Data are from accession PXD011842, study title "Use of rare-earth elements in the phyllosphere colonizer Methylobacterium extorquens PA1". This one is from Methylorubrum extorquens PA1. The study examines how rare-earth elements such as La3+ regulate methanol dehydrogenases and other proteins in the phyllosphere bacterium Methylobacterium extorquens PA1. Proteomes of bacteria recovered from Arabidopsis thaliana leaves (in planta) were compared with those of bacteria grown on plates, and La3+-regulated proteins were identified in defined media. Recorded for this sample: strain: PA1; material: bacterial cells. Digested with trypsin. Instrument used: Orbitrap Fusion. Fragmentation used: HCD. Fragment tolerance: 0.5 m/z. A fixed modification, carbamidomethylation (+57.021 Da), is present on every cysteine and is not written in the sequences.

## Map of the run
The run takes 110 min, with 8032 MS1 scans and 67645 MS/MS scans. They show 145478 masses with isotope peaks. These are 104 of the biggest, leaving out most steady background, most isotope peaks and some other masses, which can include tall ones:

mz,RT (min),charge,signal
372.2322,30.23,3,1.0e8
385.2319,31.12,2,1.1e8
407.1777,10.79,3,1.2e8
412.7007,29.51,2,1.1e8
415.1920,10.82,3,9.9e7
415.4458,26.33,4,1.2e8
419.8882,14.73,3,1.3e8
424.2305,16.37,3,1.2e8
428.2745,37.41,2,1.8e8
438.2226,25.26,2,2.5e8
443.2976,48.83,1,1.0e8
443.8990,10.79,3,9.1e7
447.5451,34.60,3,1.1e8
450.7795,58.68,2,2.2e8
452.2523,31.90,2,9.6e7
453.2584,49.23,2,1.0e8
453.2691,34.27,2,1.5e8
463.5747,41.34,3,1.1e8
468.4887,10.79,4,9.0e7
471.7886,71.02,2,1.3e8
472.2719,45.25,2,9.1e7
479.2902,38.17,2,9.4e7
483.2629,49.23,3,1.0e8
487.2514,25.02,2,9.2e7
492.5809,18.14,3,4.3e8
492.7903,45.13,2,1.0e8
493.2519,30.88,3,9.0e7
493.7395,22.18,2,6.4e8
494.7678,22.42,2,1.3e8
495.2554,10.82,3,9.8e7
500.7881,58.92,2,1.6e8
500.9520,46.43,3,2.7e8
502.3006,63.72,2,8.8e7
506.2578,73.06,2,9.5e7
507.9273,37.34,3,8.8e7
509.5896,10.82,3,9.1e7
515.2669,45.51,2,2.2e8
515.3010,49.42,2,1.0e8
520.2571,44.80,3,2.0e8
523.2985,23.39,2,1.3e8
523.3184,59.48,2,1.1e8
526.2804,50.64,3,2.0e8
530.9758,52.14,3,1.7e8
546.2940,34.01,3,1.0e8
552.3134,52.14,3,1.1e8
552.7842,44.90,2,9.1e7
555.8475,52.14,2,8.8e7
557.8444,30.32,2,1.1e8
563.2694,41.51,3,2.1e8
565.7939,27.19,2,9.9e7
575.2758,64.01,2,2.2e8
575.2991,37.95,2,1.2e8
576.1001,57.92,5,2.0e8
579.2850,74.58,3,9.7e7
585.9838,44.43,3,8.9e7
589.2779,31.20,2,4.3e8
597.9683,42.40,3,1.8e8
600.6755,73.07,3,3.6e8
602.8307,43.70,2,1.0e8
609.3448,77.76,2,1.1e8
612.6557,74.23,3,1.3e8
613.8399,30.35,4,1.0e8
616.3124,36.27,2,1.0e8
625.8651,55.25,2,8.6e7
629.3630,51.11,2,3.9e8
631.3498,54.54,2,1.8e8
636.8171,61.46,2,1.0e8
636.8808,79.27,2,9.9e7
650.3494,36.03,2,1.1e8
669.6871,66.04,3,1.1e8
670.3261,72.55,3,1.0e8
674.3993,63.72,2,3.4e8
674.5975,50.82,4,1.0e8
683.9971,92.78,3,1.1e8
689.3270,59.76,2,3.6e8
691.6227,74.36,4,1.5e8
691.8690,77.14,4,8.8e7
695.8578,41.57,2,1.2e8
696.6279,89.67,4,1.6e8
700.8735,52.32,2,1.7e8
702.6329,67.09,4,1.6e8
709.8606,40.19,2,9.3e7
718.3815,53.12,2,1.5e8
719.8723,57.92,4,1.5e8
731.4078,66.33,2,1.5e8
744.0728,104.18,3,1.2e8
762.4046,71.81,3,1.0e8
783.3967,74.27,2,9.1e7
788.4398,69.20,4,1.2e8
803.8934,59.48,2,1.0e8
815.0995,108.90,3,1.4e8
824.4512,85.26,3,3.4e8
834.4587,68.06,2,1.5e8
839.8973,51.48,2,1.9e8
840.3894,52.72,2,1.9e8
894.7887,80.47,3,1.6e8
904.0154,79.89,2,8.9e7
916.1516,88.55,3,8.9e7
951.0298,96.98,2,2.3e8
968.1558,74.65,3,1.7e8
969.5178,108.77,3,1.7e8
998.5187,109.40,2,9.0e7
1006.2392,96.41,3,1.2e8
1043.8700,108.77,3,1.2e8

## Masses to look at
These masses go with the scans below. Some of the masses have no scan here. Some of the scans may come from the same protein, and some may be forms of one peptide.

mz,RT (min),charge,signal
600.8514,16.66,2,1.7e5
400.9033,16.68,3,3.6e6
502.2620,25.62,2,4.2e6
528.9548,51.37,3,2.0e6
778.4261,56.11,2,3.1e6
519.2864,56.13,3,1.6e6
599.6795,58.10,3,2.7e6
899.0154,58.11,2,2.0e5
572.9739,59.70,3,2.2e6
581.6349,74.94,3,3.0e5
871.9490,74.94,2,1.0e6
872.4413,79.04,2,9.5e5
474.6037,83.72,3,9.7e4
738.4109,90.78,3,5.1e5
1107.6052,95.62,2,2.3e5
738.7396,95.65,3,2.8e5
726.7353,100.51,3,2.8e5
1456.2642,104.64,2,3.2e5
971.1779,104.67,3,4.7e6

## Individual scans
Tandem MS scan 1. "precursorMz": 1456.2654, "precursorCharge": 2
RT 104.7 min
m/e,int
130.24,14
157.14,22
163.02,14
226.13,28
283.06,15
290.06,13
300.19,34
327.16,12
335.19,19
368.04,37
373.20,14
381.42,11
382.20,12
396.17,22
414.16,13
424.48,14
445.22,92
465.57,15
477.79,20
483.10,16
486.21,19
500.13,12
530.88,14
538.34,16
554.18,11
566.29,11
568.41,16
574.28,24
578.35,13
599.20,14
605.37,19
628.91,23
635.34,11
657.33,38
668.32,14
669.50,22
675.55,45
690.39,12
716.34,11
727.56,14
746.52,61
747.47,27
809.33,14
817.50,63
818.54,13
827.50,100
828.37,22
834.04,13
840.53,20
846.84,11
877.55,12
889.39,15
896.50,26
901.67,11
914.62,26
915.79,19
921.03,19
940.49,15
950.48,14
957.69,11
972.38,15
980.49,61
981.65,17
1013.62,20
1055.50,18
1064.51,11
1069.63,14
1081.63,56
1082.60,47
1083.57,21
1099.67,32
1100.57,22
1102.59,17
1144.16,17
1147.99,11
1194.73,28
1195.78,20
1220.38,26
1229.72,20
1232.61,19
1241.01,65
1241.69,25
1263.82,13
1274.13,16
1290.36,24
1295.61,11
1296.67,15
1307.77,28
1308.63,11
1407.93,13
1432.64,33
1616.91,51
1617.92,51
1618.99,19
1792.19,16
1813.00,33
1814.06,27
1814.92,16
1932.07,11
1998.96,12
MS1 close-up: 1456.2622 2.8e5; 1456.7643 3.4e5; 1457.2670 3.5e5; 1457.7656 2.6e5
Match: AASSDPQGLSGQPVPLVLITYAATEGNVR - very strong, 99%
From: Homoserine dehydrogenase (KEC54_11305, A0AAX3WKY6, Methylorubrum extorquens)
Ions assigned: 157.14 (y1-H2O), 414.16 (b5-H2O), 445.22 (y4), 574.28 (y5), 657.33 (b7), 675.55 (y6), 746.52 (y7), 747.47 (y7 isotope), 809.33 (b9-H2O or y15^2), 817.50 (y8), 818.54 (y8 isotope), 827.50 (b9), 828.37 (b9 isotope), 896.50 (b10-H2O), 914.62 (b10), 980.49 (y9), 981.65 (y9 isotope), 1064.51 (y10-NH3), 1081.63 (y10), 1082.60 (y10 isotope), 1099.67 (b12), 1100.57 (b12 isotope), 1194.73 (y11), 1195.78 (y11 isotope), 1241.01 (y24^2), 1295.61 (b14), 1307.77 (y12), 1308.63 (y12 isotope), 1616.91 (y15), 1617.92 (y15 isotope), 1813.00 (y17), 1932.07 (b20)

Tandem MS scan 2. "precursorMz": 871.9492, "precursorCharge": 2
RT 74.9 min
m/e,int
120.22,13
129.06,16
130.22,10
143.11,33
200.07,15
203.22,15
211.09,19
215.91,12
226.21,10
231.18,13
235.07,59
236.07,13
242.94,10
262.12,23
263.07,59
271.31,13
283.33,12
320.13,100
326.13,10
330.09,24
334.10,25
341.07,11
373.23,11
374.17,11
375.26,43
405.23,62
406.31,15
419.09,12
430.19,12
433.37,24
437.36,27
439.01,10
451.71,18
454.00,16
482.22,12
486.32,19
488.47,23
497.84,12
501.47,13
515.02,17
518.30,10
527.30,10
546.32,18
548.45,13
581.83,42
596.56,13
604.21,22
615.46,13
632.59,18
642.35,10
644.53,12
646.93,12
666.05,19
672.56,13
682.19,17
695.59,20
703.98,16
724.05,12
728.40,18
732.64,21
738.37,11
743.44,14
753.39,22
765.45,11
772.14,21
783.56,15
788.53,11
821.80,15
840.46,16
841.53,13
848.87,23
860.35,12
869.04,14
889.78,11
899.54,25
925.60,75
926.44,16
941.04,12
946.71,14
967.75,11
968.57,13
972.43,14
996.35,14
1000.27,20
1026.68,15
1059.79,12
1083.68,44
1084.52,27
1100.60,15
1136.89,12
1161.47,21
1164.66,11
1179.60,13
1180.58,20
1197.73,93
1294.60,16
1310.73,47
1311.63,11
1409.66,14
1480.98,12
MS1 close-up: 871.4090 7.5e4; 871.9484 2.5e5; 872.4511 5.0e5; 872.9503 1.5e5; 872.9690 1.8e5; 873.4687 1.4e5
Match: VYGILNGTCNYILSR - very strong, 99%
From: Homoserine dehydrogenase (KEC54_11305, A0AAX3WKY6, Methylorubrum extorquens)
Ions assigned: 235.07 (a2), 262.12 (y2), 263.07 (b2), 320.13 (b3), 375.26 (y3), 433.37 (b4), 488.47 (y4), 546.32 (b5), 642.35 (b6-H2O), 765.45 (y6), 925.60 (y7), 926.44 (y7 isotope), 1026.68 (y8), 1083.68 (y9), 1084.52 (y9 isotope), 1179.60 (y10-H2O), 1197.73 (y10), 1310.73 (y11), 1311.63 (y11 isotope), 1480.98 (y13)

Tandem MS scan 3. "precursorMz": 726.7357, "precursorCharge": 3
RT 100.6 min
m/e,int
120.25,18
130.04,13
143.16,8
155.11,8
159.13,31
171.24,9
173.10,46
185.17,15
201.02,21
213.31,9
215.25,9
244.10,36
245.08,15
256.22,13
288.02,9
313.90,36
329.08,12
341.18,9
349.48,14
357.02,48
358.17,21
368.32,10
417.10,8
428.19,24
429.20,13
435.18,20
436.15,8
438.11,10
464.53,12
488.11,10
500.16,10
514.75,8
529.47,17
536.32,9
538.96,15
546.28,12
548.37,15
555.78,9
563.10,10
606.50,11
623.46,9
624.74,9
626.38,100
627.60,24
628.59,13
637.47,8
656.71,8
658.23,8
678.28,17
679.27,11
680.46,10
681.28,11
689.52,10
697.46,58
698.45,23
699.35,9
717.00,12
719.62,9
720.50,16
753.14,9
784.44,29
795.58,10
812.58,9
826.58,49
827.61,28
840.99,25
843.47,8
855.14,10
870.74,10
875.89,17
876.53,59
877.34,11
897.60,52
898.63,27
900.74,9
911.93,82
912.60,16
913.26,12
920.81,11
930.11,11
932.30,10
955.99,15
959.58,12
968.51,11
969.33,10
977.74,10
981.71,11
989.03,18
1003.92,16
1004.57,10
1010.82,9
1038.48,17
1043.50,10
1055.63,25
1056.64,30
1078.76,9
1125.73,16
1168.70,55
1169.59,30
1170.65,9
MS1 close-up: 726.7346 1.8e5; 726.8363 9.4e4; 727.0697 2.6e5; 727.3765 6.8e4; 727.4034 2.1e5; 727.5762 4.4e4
Match: [Carbamyl]-EALAAIDRDGLLAEAPQLIR - strong, 90%
From: Homoserine dehydrogenase (KEC54_11305, A0AAX3WKY6, Methylorubrum extorquens)
Ions assigned: 173.10 (b1), 244.10 (b2), 313.90 (y5^2), 357.02 (b3), 428.19 (b4), 529.47 (y4), 626.38 (y5), 697.46 (y6), 698.45 (y6 isotope), 826.58 (y7), 827.61 (y7 isotope), 897.60 (y8), 898.63 (y8 isotope), 911.93 (y17^2), 1003.92 (y19^2), 1010.82 (y9), 1055.63 (b10), 1168.70 (b11), 1169.59 (b11 isotope)

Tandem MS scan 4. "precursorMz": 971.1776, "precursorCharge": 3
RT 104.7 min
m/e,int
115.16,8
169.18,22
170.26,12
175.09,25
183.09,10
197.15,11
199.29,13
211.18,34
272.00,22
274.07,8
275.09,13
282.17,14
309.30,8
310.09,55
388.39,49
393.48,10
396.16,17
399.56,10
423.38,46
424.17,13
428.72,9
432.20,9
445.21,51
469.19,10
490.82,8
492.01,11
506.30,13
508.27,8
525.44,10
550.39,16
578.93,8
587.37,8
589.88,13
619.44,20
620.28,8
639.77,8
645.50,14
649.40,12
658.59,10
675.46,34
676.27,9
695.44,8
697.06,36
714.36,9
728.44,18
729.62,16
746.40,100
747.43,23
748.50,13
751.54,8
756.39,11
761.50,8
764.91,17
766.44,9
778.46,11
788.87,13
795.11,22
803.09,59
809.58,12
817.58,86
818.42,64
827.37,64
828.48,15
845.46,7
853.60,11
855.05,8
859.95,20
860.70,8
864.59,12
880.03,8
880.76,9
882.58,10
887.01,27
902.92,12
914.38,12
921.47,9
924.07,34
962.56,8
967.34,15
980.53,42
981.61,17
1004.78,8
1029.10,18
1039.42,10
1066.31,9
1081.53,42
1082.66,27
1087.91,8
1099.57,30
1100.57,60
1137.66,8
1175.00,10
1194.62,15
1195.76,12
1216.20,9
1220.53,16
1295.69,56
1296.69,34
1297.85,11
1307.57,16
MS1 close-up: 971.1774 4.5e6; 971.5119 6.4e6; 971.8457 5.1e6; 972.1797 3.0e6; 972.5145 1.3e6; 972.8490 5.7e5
Same neutral mass as scan 1, in a different charge state and at about the same time. The peaks in common include that scan's y4, y6, y7, y8, y9, y10, y11 and y12.
Match: AASSDPQGLSGQPVPLVLITYAATEGNVR - very strong, 99%
From: Homoserine dehydrogenase (KEC54_11305, A0AAX3WKY6, Methylorubrum extorquens)
Ions assigned: 115.16 (a2), 175.09 (y1), 274.07 (y2), 388.39 (y3), 432.20 (b5), 445.21 (y4), 490.82 (y9^2), 675.46 (y6), 676.27 (y6 isotope), 697.06 (b15^2), 714.36 (b8), 728.44 (y7-H2O), 746.40 (y7), 747.43 (y7 isotope), 803.09 (b17^2), 817.58 (y8), 827.37 (b9), 828.48 (b9 isotope), 914.38 (b10), 980.53 (y9), 981.61 (y9 isotope), 1081.53 (y10), 1082.66 (y10 isotope), 1099.57 (b12 or y21^2), 1194.62 (y11), 1195.76 (y11 isotope), 1295.69 (b14), 1296.69 (b14 isotope), 1307.57 (y12)

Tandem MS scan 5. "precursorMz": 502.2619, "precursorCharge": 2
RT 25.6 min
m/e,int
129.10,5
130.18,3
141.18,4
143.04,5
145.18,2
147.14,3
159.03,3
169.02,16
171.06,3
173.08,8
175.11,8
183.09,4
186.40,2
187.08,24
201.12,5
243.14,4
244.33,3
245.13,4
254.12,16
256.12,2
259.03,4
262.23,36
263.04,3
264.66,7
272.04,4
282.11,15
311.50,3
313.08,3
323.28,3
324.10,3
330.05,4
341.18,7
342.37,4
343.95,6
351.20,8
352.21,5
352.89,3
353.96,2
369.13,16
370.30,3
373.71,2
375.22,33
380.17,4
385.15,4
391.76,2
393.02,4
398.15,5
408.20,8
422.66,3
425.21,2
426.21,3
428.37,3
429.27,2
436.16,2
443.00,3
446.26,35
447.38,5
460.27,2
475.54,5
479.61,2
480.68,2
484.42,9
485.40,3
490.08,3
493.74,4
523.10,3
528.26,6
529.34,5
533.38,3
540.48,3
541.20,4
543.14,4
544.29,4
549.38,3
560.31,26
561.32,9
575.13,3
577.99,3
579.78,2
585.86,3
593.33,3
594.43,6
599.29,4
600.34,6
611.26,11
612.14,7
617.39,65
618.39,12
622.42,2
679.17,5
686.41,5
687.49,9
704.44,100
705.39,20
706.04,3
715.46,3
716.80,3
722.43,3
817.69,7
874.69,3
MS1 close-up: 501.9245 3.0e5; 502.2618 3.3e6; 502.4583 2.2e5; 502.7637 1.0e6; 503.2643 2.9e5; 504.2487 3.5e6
Match: EGLSGNAISR - very strong, 99%
From: Homoserine dehydrogenase (KEC54_11305, A0AAX3WKY6, Methylorubrum extorquens)
Ions assigned: 169.02 (b2-H2O), 175.11 (y1), 187.08 (b2), 245.13 (y2-NH3), 262.23 (y2), 282.11 (b3-H2O), 369.13 (b4-H2O), 370.30 (b4-H2O isotope), 375.22 (y3), 426.21 (b5-H2O), 446.26 (y4), 447.38 (y4 isotope), 541.20 (b6-NH3), 560.31 (y5), 561.32 (y5 isotope), 599.29 (y6-H2O), 600.34 (y6-NH3), 611.26 (b7-H2O), 617.39 (y6), 618.39 (y6 isotope), 686.41 (y7-H2O), 704.44 (y7), 705.39 (y7 isotope)

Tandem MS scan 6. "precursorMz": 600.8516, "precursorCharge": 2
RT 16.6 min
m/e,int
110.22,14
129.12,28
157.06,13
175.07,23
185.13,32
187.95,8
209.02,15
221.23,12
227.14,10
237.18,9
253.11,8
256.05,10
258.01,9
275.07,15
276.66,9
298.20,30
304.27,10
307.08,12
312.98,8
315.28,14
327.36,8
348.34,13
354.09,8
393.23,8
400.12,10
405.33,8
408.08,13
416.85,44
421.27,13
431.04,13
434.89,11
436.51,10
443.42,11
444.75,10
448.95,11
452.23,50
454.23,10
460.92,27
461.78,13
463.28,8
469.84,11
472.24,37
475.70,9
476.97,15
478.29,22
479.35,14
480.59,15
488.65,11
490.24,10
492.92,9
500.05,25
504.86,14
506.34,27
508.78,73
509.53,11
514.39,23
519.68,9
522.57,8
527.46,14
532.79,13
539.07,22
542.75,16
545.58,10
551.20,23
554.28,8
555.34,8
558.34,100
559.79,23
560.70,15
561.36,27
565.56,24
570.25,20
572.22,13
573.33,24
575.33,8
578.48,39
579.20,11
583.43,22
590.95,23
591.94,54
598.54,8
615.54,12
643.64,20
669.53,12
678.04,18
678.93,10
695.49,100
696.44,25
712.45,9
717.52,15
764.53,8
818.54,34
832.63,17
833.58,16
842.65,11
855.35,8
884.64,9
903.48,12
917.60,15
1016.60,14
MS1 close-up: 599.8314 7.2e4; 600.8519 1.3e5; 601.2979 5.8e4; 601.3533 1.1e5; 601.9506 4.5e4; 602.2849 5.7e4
Match: ALLAHHGAALAR - very strong, 99%
From: Homoserine dehydrogenase (KEC54_11305, A0AAX3WKY6, Methylorubrum extorquens)
Ions assigned: 110.22 (Imm-H), 157.06 (y1-H2O or a2), 175.07 (y1), 185.13 (b2), 298.20 (b3), 348.34 (y7^2), 416.85 (y8^2), 452.23 (y9^2), 506.34 (b5), 508.78 (y10^2), 558.34 (y6), 591.94 (prec-H2O^2), 695.49 (y7), 696.44 (y7 isotope), 903.48 (y9), 1016.60 (y10)

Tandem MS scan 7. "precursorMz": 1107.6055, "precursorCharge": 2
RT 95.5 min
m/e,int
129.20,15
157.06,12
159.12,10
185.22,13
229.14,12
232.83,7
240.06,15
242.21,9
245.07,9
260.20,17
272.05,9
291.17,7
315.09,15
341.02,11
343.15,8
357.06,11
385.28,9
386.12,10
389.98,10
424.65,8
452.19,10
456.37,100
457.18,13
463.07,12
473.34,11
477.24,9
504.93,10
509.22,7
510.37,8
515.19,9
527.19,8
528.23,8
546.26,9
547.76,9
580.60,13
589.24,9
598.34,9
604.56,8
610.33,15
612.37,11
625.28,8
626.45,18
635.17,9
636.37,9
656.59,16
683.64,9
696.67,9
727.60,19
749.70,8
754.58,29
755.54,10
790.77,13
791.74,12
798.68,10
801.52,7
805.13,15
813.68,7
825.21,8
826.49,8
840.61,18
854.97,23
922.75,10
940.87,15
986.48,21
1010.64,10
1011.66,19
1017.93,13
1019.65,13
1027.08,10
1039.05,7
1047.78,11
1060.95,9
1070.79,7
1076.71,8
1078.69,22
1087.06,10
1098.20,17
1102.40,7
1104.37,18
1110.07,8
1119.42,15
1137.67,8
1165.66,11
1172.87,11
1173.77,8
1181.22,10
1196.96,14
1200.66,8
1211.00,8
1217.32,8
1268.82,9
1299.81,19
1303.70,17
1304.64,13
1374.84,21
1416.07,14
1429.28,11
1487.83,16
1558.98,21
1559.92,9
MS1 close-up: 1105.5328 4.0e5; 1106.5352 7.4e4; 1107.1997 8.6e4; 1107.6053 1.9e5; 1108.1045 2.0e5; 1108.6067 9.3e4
Match: LAEAN[Deamidated]GVALAYEASVAGGIPVIK - strong, 90%
From: Homoserine dehydrogenase (KEC54_11305, A0AAX3WKY6, Methylorubrum extorquens)
Ions assigned: 129.20 (y1-H2O), 157.06 (a2), 185.22 (b2), 242.21 (y2-H2O), 260.20 (y2), 385.28 (b4), 456.37 (y4), 457.18 (y4 isotope), 626.45 (y6), 656.59 (b7), 683.64 (y7), 727.60 (b8), 754.58 (y8), 755.54 (y8 isotope), 840.61 (b9), 940.87 (y10), 1011.66 (y11), 1303.70 (y13), 1304.64 (y13 isotope), 1374.84 (y14), 1487.83 (y15), 1558.98 (y16), 1559.92 (y16 isotope)

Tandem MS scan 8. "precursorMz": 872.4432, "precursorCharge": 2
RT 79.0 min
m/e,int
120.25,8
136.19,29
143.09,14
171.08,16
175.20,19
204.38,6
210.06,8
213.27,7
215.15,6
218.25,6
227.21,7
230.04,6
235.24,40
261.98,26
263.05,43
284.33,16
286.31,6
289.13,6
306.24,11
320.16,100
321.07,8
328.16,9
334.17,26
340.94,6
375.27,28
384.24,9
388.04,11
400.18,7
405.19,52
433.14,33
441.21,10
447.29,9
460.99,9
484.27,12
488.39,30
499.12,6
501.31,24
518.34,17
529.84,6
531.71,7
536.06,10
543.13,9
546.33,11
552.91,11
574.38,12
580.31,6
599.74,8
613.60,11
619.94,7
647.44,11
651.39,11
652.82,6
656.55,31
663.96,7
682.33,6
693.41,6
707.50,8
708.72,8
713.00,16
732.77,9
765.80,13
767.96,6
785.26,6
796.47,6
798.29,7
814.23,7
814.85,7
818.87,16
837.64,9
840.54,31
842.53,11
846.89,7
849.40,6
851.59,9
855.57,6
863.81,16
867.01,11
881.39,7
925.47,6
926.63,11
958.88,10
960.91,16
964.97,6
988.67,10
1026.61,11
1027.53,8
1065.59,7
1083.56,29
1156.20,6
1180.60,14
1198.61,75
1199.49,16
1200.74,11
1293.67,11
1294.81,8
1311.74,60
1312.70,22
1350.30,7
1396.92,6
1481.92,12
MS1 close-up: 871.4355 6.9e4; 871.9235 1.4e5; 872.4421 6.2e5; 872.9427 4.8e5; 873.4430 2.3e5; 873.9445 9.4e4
Compared with scan 2, the neutral mass is about 0.99 Da heavier. The peaks in common include scan 2's b3, b4, b5, y3, y4, y7, y8 and y9.
Match: VYGILN[Deamidated]GTCNYILSR - very strong, 99%
From: Homoserine dehydrogenase (KEC54_11305, A0AAX3WKY6, Methylorubrum extorquens)
Ions assigned: 136.19 (Imm-Y), 175.20 (y1), 235.24 (a2), 263.05 (b2), 320.16 (b3), 375.27 (y3), 405.19 (a4), 433.14 (b4), 488.39 (y4), 518.34 (a5), 546.33 (b5), 599.74 (y10^2), 651.39 (y5), 656.55 (y11^2), 713.00 (y12^2), 925.47 (y7), 1026.61 (y8), 1027.53 (y8 isotope), 1083.56 (y9), 1180.60 (y10-H2O), 1198.61 (y10), 1199.49 (y10 isotope), 1293.67 (y11-H2O), 1294.81 (y11-H2O isotope), 1311.74 (y11), 1312.70 (y11 isotope), 1481.92 (y13)

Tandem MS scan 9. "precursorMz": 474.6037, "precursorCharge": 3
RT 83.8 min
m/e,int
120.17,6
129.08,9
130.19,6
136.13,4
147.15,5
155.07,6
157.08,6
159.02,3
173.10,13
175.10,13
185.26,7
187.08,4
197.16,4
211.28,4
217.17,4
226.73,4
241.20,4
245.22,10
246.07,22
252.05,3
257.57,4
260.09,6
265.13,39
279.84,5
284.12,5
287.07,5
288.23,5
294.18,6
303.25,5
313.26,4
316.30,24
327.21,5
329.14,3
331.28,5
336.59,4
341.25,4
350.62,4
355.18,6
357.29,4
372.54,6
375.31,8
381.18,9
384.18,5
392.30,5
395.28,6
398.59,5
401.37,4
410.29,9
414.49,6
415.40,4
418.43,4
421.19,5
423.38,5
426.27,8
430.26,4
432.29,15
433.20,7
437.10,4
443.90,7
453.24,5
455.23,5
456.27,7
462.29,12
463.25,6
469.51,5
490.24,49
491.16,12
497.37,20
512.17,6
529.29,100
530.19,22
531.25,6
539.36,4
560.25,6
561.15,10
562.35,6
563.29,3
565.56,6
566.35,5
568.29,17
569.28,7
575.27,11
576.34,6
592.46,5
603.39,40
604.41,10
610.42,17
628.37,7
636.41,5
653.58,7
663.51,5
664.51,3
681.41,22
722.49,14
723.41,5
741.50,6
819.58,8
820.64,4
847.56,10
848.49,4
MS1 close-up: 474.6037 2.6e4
Match: ARFDLPFIMAIK - very strong, 99%
From: Chitooligosaccharide deacetylase (puuE, A0AAX3WMN1, Methylorubrum extorquens)
Ions assigned: 120.17 (Imm-F), 129.08 (y1-H2O), 147.15 (y1), 331.28 (y3), 375.31 (b3), 410.29 (y7^2), 462.29 (y4), 490.24 (b4), 491.16 (b4 isotope), 575.27 (y5 or a5), 603.39 (b5), 604.41 (b5 isotope), 722.49 (y6), 723.41 (y6 isotope), 819.58 (y7), 820.64 (y7 isotope), 847.56 (b7), 848.49 (b7 isotope)

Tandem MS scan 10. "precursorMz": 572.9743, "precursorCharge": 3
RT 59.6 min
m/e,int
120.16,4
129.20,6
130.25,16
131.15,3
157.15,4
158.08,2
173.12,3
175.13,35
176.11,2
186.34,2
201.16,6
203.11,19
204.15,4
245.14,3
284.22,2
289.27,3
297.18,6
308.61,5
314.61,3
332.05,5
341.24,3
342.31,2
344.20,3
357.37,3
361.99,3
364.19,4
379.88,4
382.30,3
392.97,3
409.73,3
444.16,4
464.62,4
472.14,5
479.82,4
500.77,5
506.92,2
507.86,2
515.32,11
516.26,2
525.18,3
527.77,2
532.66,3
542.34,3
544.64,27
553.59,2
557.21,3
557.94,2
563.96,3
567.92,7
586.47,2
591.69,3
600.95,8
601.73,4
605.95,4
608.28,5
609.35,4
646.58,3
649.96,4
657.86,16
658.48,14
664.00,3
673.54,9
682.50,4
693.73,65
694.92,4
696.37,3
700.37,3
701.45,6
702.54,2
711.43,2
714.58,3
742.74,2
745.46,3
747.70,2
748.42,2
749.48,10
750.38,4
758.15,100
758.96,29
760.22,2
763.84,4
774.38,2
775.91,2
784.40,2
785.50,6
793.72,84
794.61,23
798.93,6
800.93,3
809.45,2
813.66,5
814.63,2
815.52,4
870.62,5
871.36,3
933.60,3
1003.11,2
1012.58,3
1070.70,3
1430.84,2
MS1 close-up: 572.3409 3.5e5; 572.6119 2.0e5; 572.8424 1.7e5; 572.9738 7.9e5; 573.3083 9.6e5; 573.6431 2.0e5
Match: MAEANISIESIVQRR - very strong, 99%
From: Homoserine dehydrogenase (KEC54_11305, A0AAX3WKY6, Methylorubrum extorquens)
Ions assigned: 175.13 (y1), 203.11 (b2), 332.05 (b3), 500.77 (y8^2), 544.64 (y9^2), 600.95 (y10^2), 657.86 (y11^2), 693.73 (b13^2 or y12^2), 758.15 (y13^2), 793.72 (y14^2)

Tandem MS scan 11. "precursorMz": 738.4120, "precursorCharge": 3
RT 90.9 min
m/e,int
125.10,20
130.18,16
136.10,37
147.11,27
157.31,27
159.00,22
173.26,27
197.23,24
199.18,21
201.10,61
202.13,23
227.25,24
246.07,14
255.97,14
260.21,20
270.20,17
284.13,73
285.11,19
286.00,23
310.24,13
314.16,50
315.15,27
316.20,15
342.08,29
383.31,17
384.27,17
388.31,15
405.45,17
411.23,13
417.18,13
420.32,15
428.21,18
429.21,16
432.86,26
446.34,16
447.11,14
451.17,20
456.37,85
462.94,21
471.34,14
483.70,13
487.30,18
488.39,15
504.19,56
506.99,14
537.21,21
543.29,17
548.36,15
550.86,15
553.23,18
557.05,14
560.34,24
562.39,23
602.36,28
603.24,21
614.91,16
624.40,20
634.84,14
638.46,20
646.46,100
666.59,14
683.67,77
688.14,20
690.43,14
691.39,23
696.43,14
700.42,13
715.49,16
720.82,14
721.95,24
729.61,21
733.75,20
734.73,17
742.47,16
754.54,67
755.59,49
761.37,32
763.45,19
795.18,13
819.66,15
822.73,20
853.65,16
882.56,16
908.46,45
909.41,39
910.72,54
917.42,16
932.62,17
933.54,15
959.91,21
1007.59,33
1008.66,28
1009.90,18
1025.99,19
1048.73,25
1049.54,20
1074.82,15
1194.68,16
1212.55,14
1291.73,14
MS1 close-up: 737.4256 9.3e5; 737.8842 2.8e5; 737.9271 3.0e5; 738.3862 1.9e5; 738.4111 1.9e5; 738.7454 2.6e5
Relative to scan 7, this peptide measures about 0.98 Da lighter. Recurring here: that scan's y2, y4, y7 and y8.
Match: LAEANGVALAYEASVAGGIPVIK - strong, 90%
From: Homoserine dehydrogenase (KEC54_11305, A0AAX3WKY6, Methylorubrum extorquens)
Ions assigned: 130.18 (y1-NH3), 136.10 (Imm-Y), 147.11 (y1), 260.21 (y2), 314.16 (b3), 456.37 (y4), 683.67 (y7), 688.14 (y14^2), 754.54 (y8), 853.65 (y9), 910.72 (b10)

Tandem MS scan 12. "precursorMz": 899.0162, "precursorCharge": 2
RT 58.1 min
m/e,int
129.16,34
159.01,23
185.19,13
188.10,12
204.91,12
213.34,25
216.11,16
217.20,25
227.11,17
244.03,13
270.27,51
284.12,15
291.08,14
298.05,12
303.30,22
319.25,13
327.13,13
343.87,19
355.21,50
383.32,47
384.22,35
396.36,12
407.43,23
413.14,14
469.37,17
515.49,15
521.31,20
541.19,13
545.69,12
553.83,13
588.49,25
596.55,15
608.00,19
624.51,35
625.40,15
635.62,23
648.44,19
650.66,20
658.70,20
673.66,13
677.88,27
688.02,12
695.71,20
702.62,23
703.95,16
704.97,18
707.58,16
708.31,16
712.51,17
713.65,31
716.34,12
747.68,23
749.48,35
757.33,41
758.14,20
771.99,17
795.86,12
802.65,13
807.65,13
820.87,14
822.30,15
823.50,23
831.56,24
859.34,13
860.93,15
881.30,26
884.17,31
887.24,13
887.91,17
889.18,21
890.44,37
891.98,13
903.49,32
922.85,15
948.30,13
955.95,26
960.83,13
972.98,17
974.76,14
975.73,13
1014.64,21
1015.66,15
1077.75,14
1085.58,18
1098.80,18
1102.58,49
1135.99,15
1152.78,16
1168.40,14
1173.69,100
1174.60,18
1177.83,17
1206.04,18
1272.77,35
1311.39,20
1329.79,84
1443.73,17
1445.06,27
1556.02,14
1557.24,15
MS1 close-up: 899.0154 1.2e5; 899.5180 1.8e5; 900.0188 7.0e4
Match: IKLLGVAQATEAGIEQR - very strong, 99%
From: Homoserine dehydrogenase (KEC54_11305, A0AAX3WKY6, Methylorubrum extorquens)
Ions assigned: 303.30 (y2), 355.21 (b3), 596.55 (a6), 624.51 (b6), 625.40 (b6 isotope), 823.50 (b8), 890.44 (prec-H2O^2), 903.49 (y8), 1085.58 (y10-NH3), 1102.58 (y10), 1173.69 (y11), 1174.60 (y11 isotope), 1177.83 (b12-H2O), 1272.77 (y12), 1329.79 (y13), 1556.02 (y15)

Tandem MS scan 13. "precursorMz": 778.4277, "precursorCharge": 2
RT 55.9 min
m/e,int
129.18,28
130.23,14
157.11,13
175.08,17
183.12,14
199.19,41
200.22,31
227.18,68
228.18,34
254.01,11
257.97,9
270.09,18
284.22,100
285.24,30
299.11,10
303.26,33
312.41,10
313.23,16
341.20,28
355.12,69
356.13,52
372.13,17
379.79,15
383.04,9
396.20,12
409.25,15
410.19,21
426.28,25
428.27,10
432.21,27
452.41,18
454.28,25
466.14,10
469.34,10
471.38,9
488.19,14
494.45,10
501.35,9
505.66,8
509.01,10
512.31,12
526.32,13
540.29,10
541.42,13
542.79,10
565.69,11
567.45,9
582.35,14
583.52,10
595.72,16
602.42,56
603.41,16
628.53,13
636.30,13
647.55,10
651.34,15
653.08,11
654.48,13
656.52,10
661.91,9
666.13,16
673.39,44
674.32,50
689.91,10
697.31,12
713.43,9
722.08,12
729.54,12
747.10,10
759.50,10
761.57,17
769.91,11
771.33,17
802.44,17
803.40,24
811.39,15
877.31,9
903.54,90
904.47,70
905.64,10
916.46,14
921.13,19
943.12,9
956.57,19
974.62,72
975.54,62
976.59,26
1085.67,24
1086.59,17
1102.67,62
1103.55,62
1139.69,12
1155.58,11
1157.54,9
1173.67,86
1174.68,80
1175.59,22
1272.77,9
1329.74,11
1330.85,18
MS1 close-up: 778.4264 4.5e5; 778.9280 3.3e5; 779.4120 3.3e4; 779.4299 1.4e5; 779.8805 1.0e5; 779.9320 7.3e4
Against scan 12, this peptide measures about 241.18 Da lighter. Recurring here: that scan's y2, y8, y10, y11, y12 and y13. Moved by the same mass: that scan's b8 to 582.35 (b6 here).
Match: LLGVAQATEAGIEQR - very strong, 99%
From: Homoserine dehydrogenase (KEC54_11305, A0AAX3WKY6, Methylorubrum extorquens)
Ions assigned: 175.08 (y1), 199.19 (a2), 227.18 (b2), 284.22 (b3), 303.26 (y2), 432.21 (y3), 452.41 (y8^2), 454.28 (b5), 582.35 (b6), 602.42 (y5), 603.41 (y5 isotope), 673.39 (y6), 722.08 (y14^2), 802.44 (y7), 903.54 (y8), 956.57 (y9-H2O), 974.62 (y9), 1102.67 (y10), 1173.67 (y11), 1174.68 (y11 isotope), 1272.77 (y12), 1329.74 (y13)

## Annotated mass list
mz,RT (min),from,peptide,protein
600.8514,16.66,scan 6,ALLAHHGAALAR,Homoserine dehydrogenase (A0AAX3WKY6)
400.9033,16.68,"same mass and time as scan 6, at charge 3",ALLAHHGAALAR,Homoserine dehydrogenase (A0AAX3WKY6)
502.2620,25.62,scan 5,EGLSGNAISR,Homoserine dehydrogenase (A0AAX3WKY6)
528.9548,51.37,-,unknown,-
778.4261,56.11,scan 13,LLGVAQATEAGIEQR,Homoserine dehydrogenase (A0AAX3WKY6)
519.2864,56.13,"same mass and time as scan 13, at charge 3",LLGVAQATEAGIEQR,Homoserine dehydrogenase (A0AAX3WKY6)
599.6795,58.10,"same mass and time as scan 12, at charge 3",IKLLGVAQATEAGIEQR,Homoserine dehydrogenase (A0AAX3WKY6)
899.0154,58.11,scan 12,IKLLGVAQATEAGIEQR,Homoserine dehydrogenase (A0AAX3WKY6)
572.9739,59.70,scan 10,MAEANISIESIVQRR,Homoserine dehydrogenase (A0AAX3WKY6)
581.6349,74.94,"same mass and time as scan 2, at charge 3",VYGILNGTCNYILSR,Homoserine dehydrogenase (A0AAX3WKY6)
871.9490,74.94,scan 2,VYGILNGTCNYILSR,Homoserine dehydrogenase (A0AAX3WKY6)
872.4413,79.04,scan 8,VYGILN[Deamidated]GTCNYILSR,Homoserine dehydrogenase (A0AAX3WKY6)
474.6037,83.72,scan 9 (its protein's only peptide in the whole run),ARFDLPFIMAIK,puuE (rests on one peptide)
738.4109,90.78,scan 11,LAEANGVALAYEASVAGGIPVIK,Homoserine dehydrogenase (A0AAX3WKY6)
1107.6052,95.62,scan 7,LAEAN[Deamidated]GVALAYEASVAGGIPVIK,Homoserine dehydrogenase (A0AAX3WKY6)
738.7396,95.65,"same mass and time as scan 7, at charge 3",LAEAN[Deamidated]GVALAYEASVAGGIPVIK,Homoserine dehydrogenase (A0AAX3WKY6)
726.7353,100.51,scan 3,[Carbamyl]-EALAAIDRDGLLAEAPQLIR,Homoserine dehydrogenase (A0AAX3WKY6)
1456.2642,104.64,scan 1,AASSDPQGLSGQPVPLVLITYAATEGNVR,Homoserine dehydrogenase (A0AAX3WKY6)
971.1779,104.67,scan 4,AASSDPQGLSGQPVPLVLITYAATEGNVR,Homoserine dehydrogenase (A0AAX3WKY6)

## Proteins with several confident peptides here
- Scans 1, 2, 3, 4, 5, 6, 7, 8, 10, 11, 12 and 13: 9 peptides of Homoserine dehydrogenase (KEC54_11305, A0AAX3WKY6, Methylorubrum extorquens). These scans cover residues 108-142, 146-170, 248-264, 370-384 and 388-436 of its 440 residues.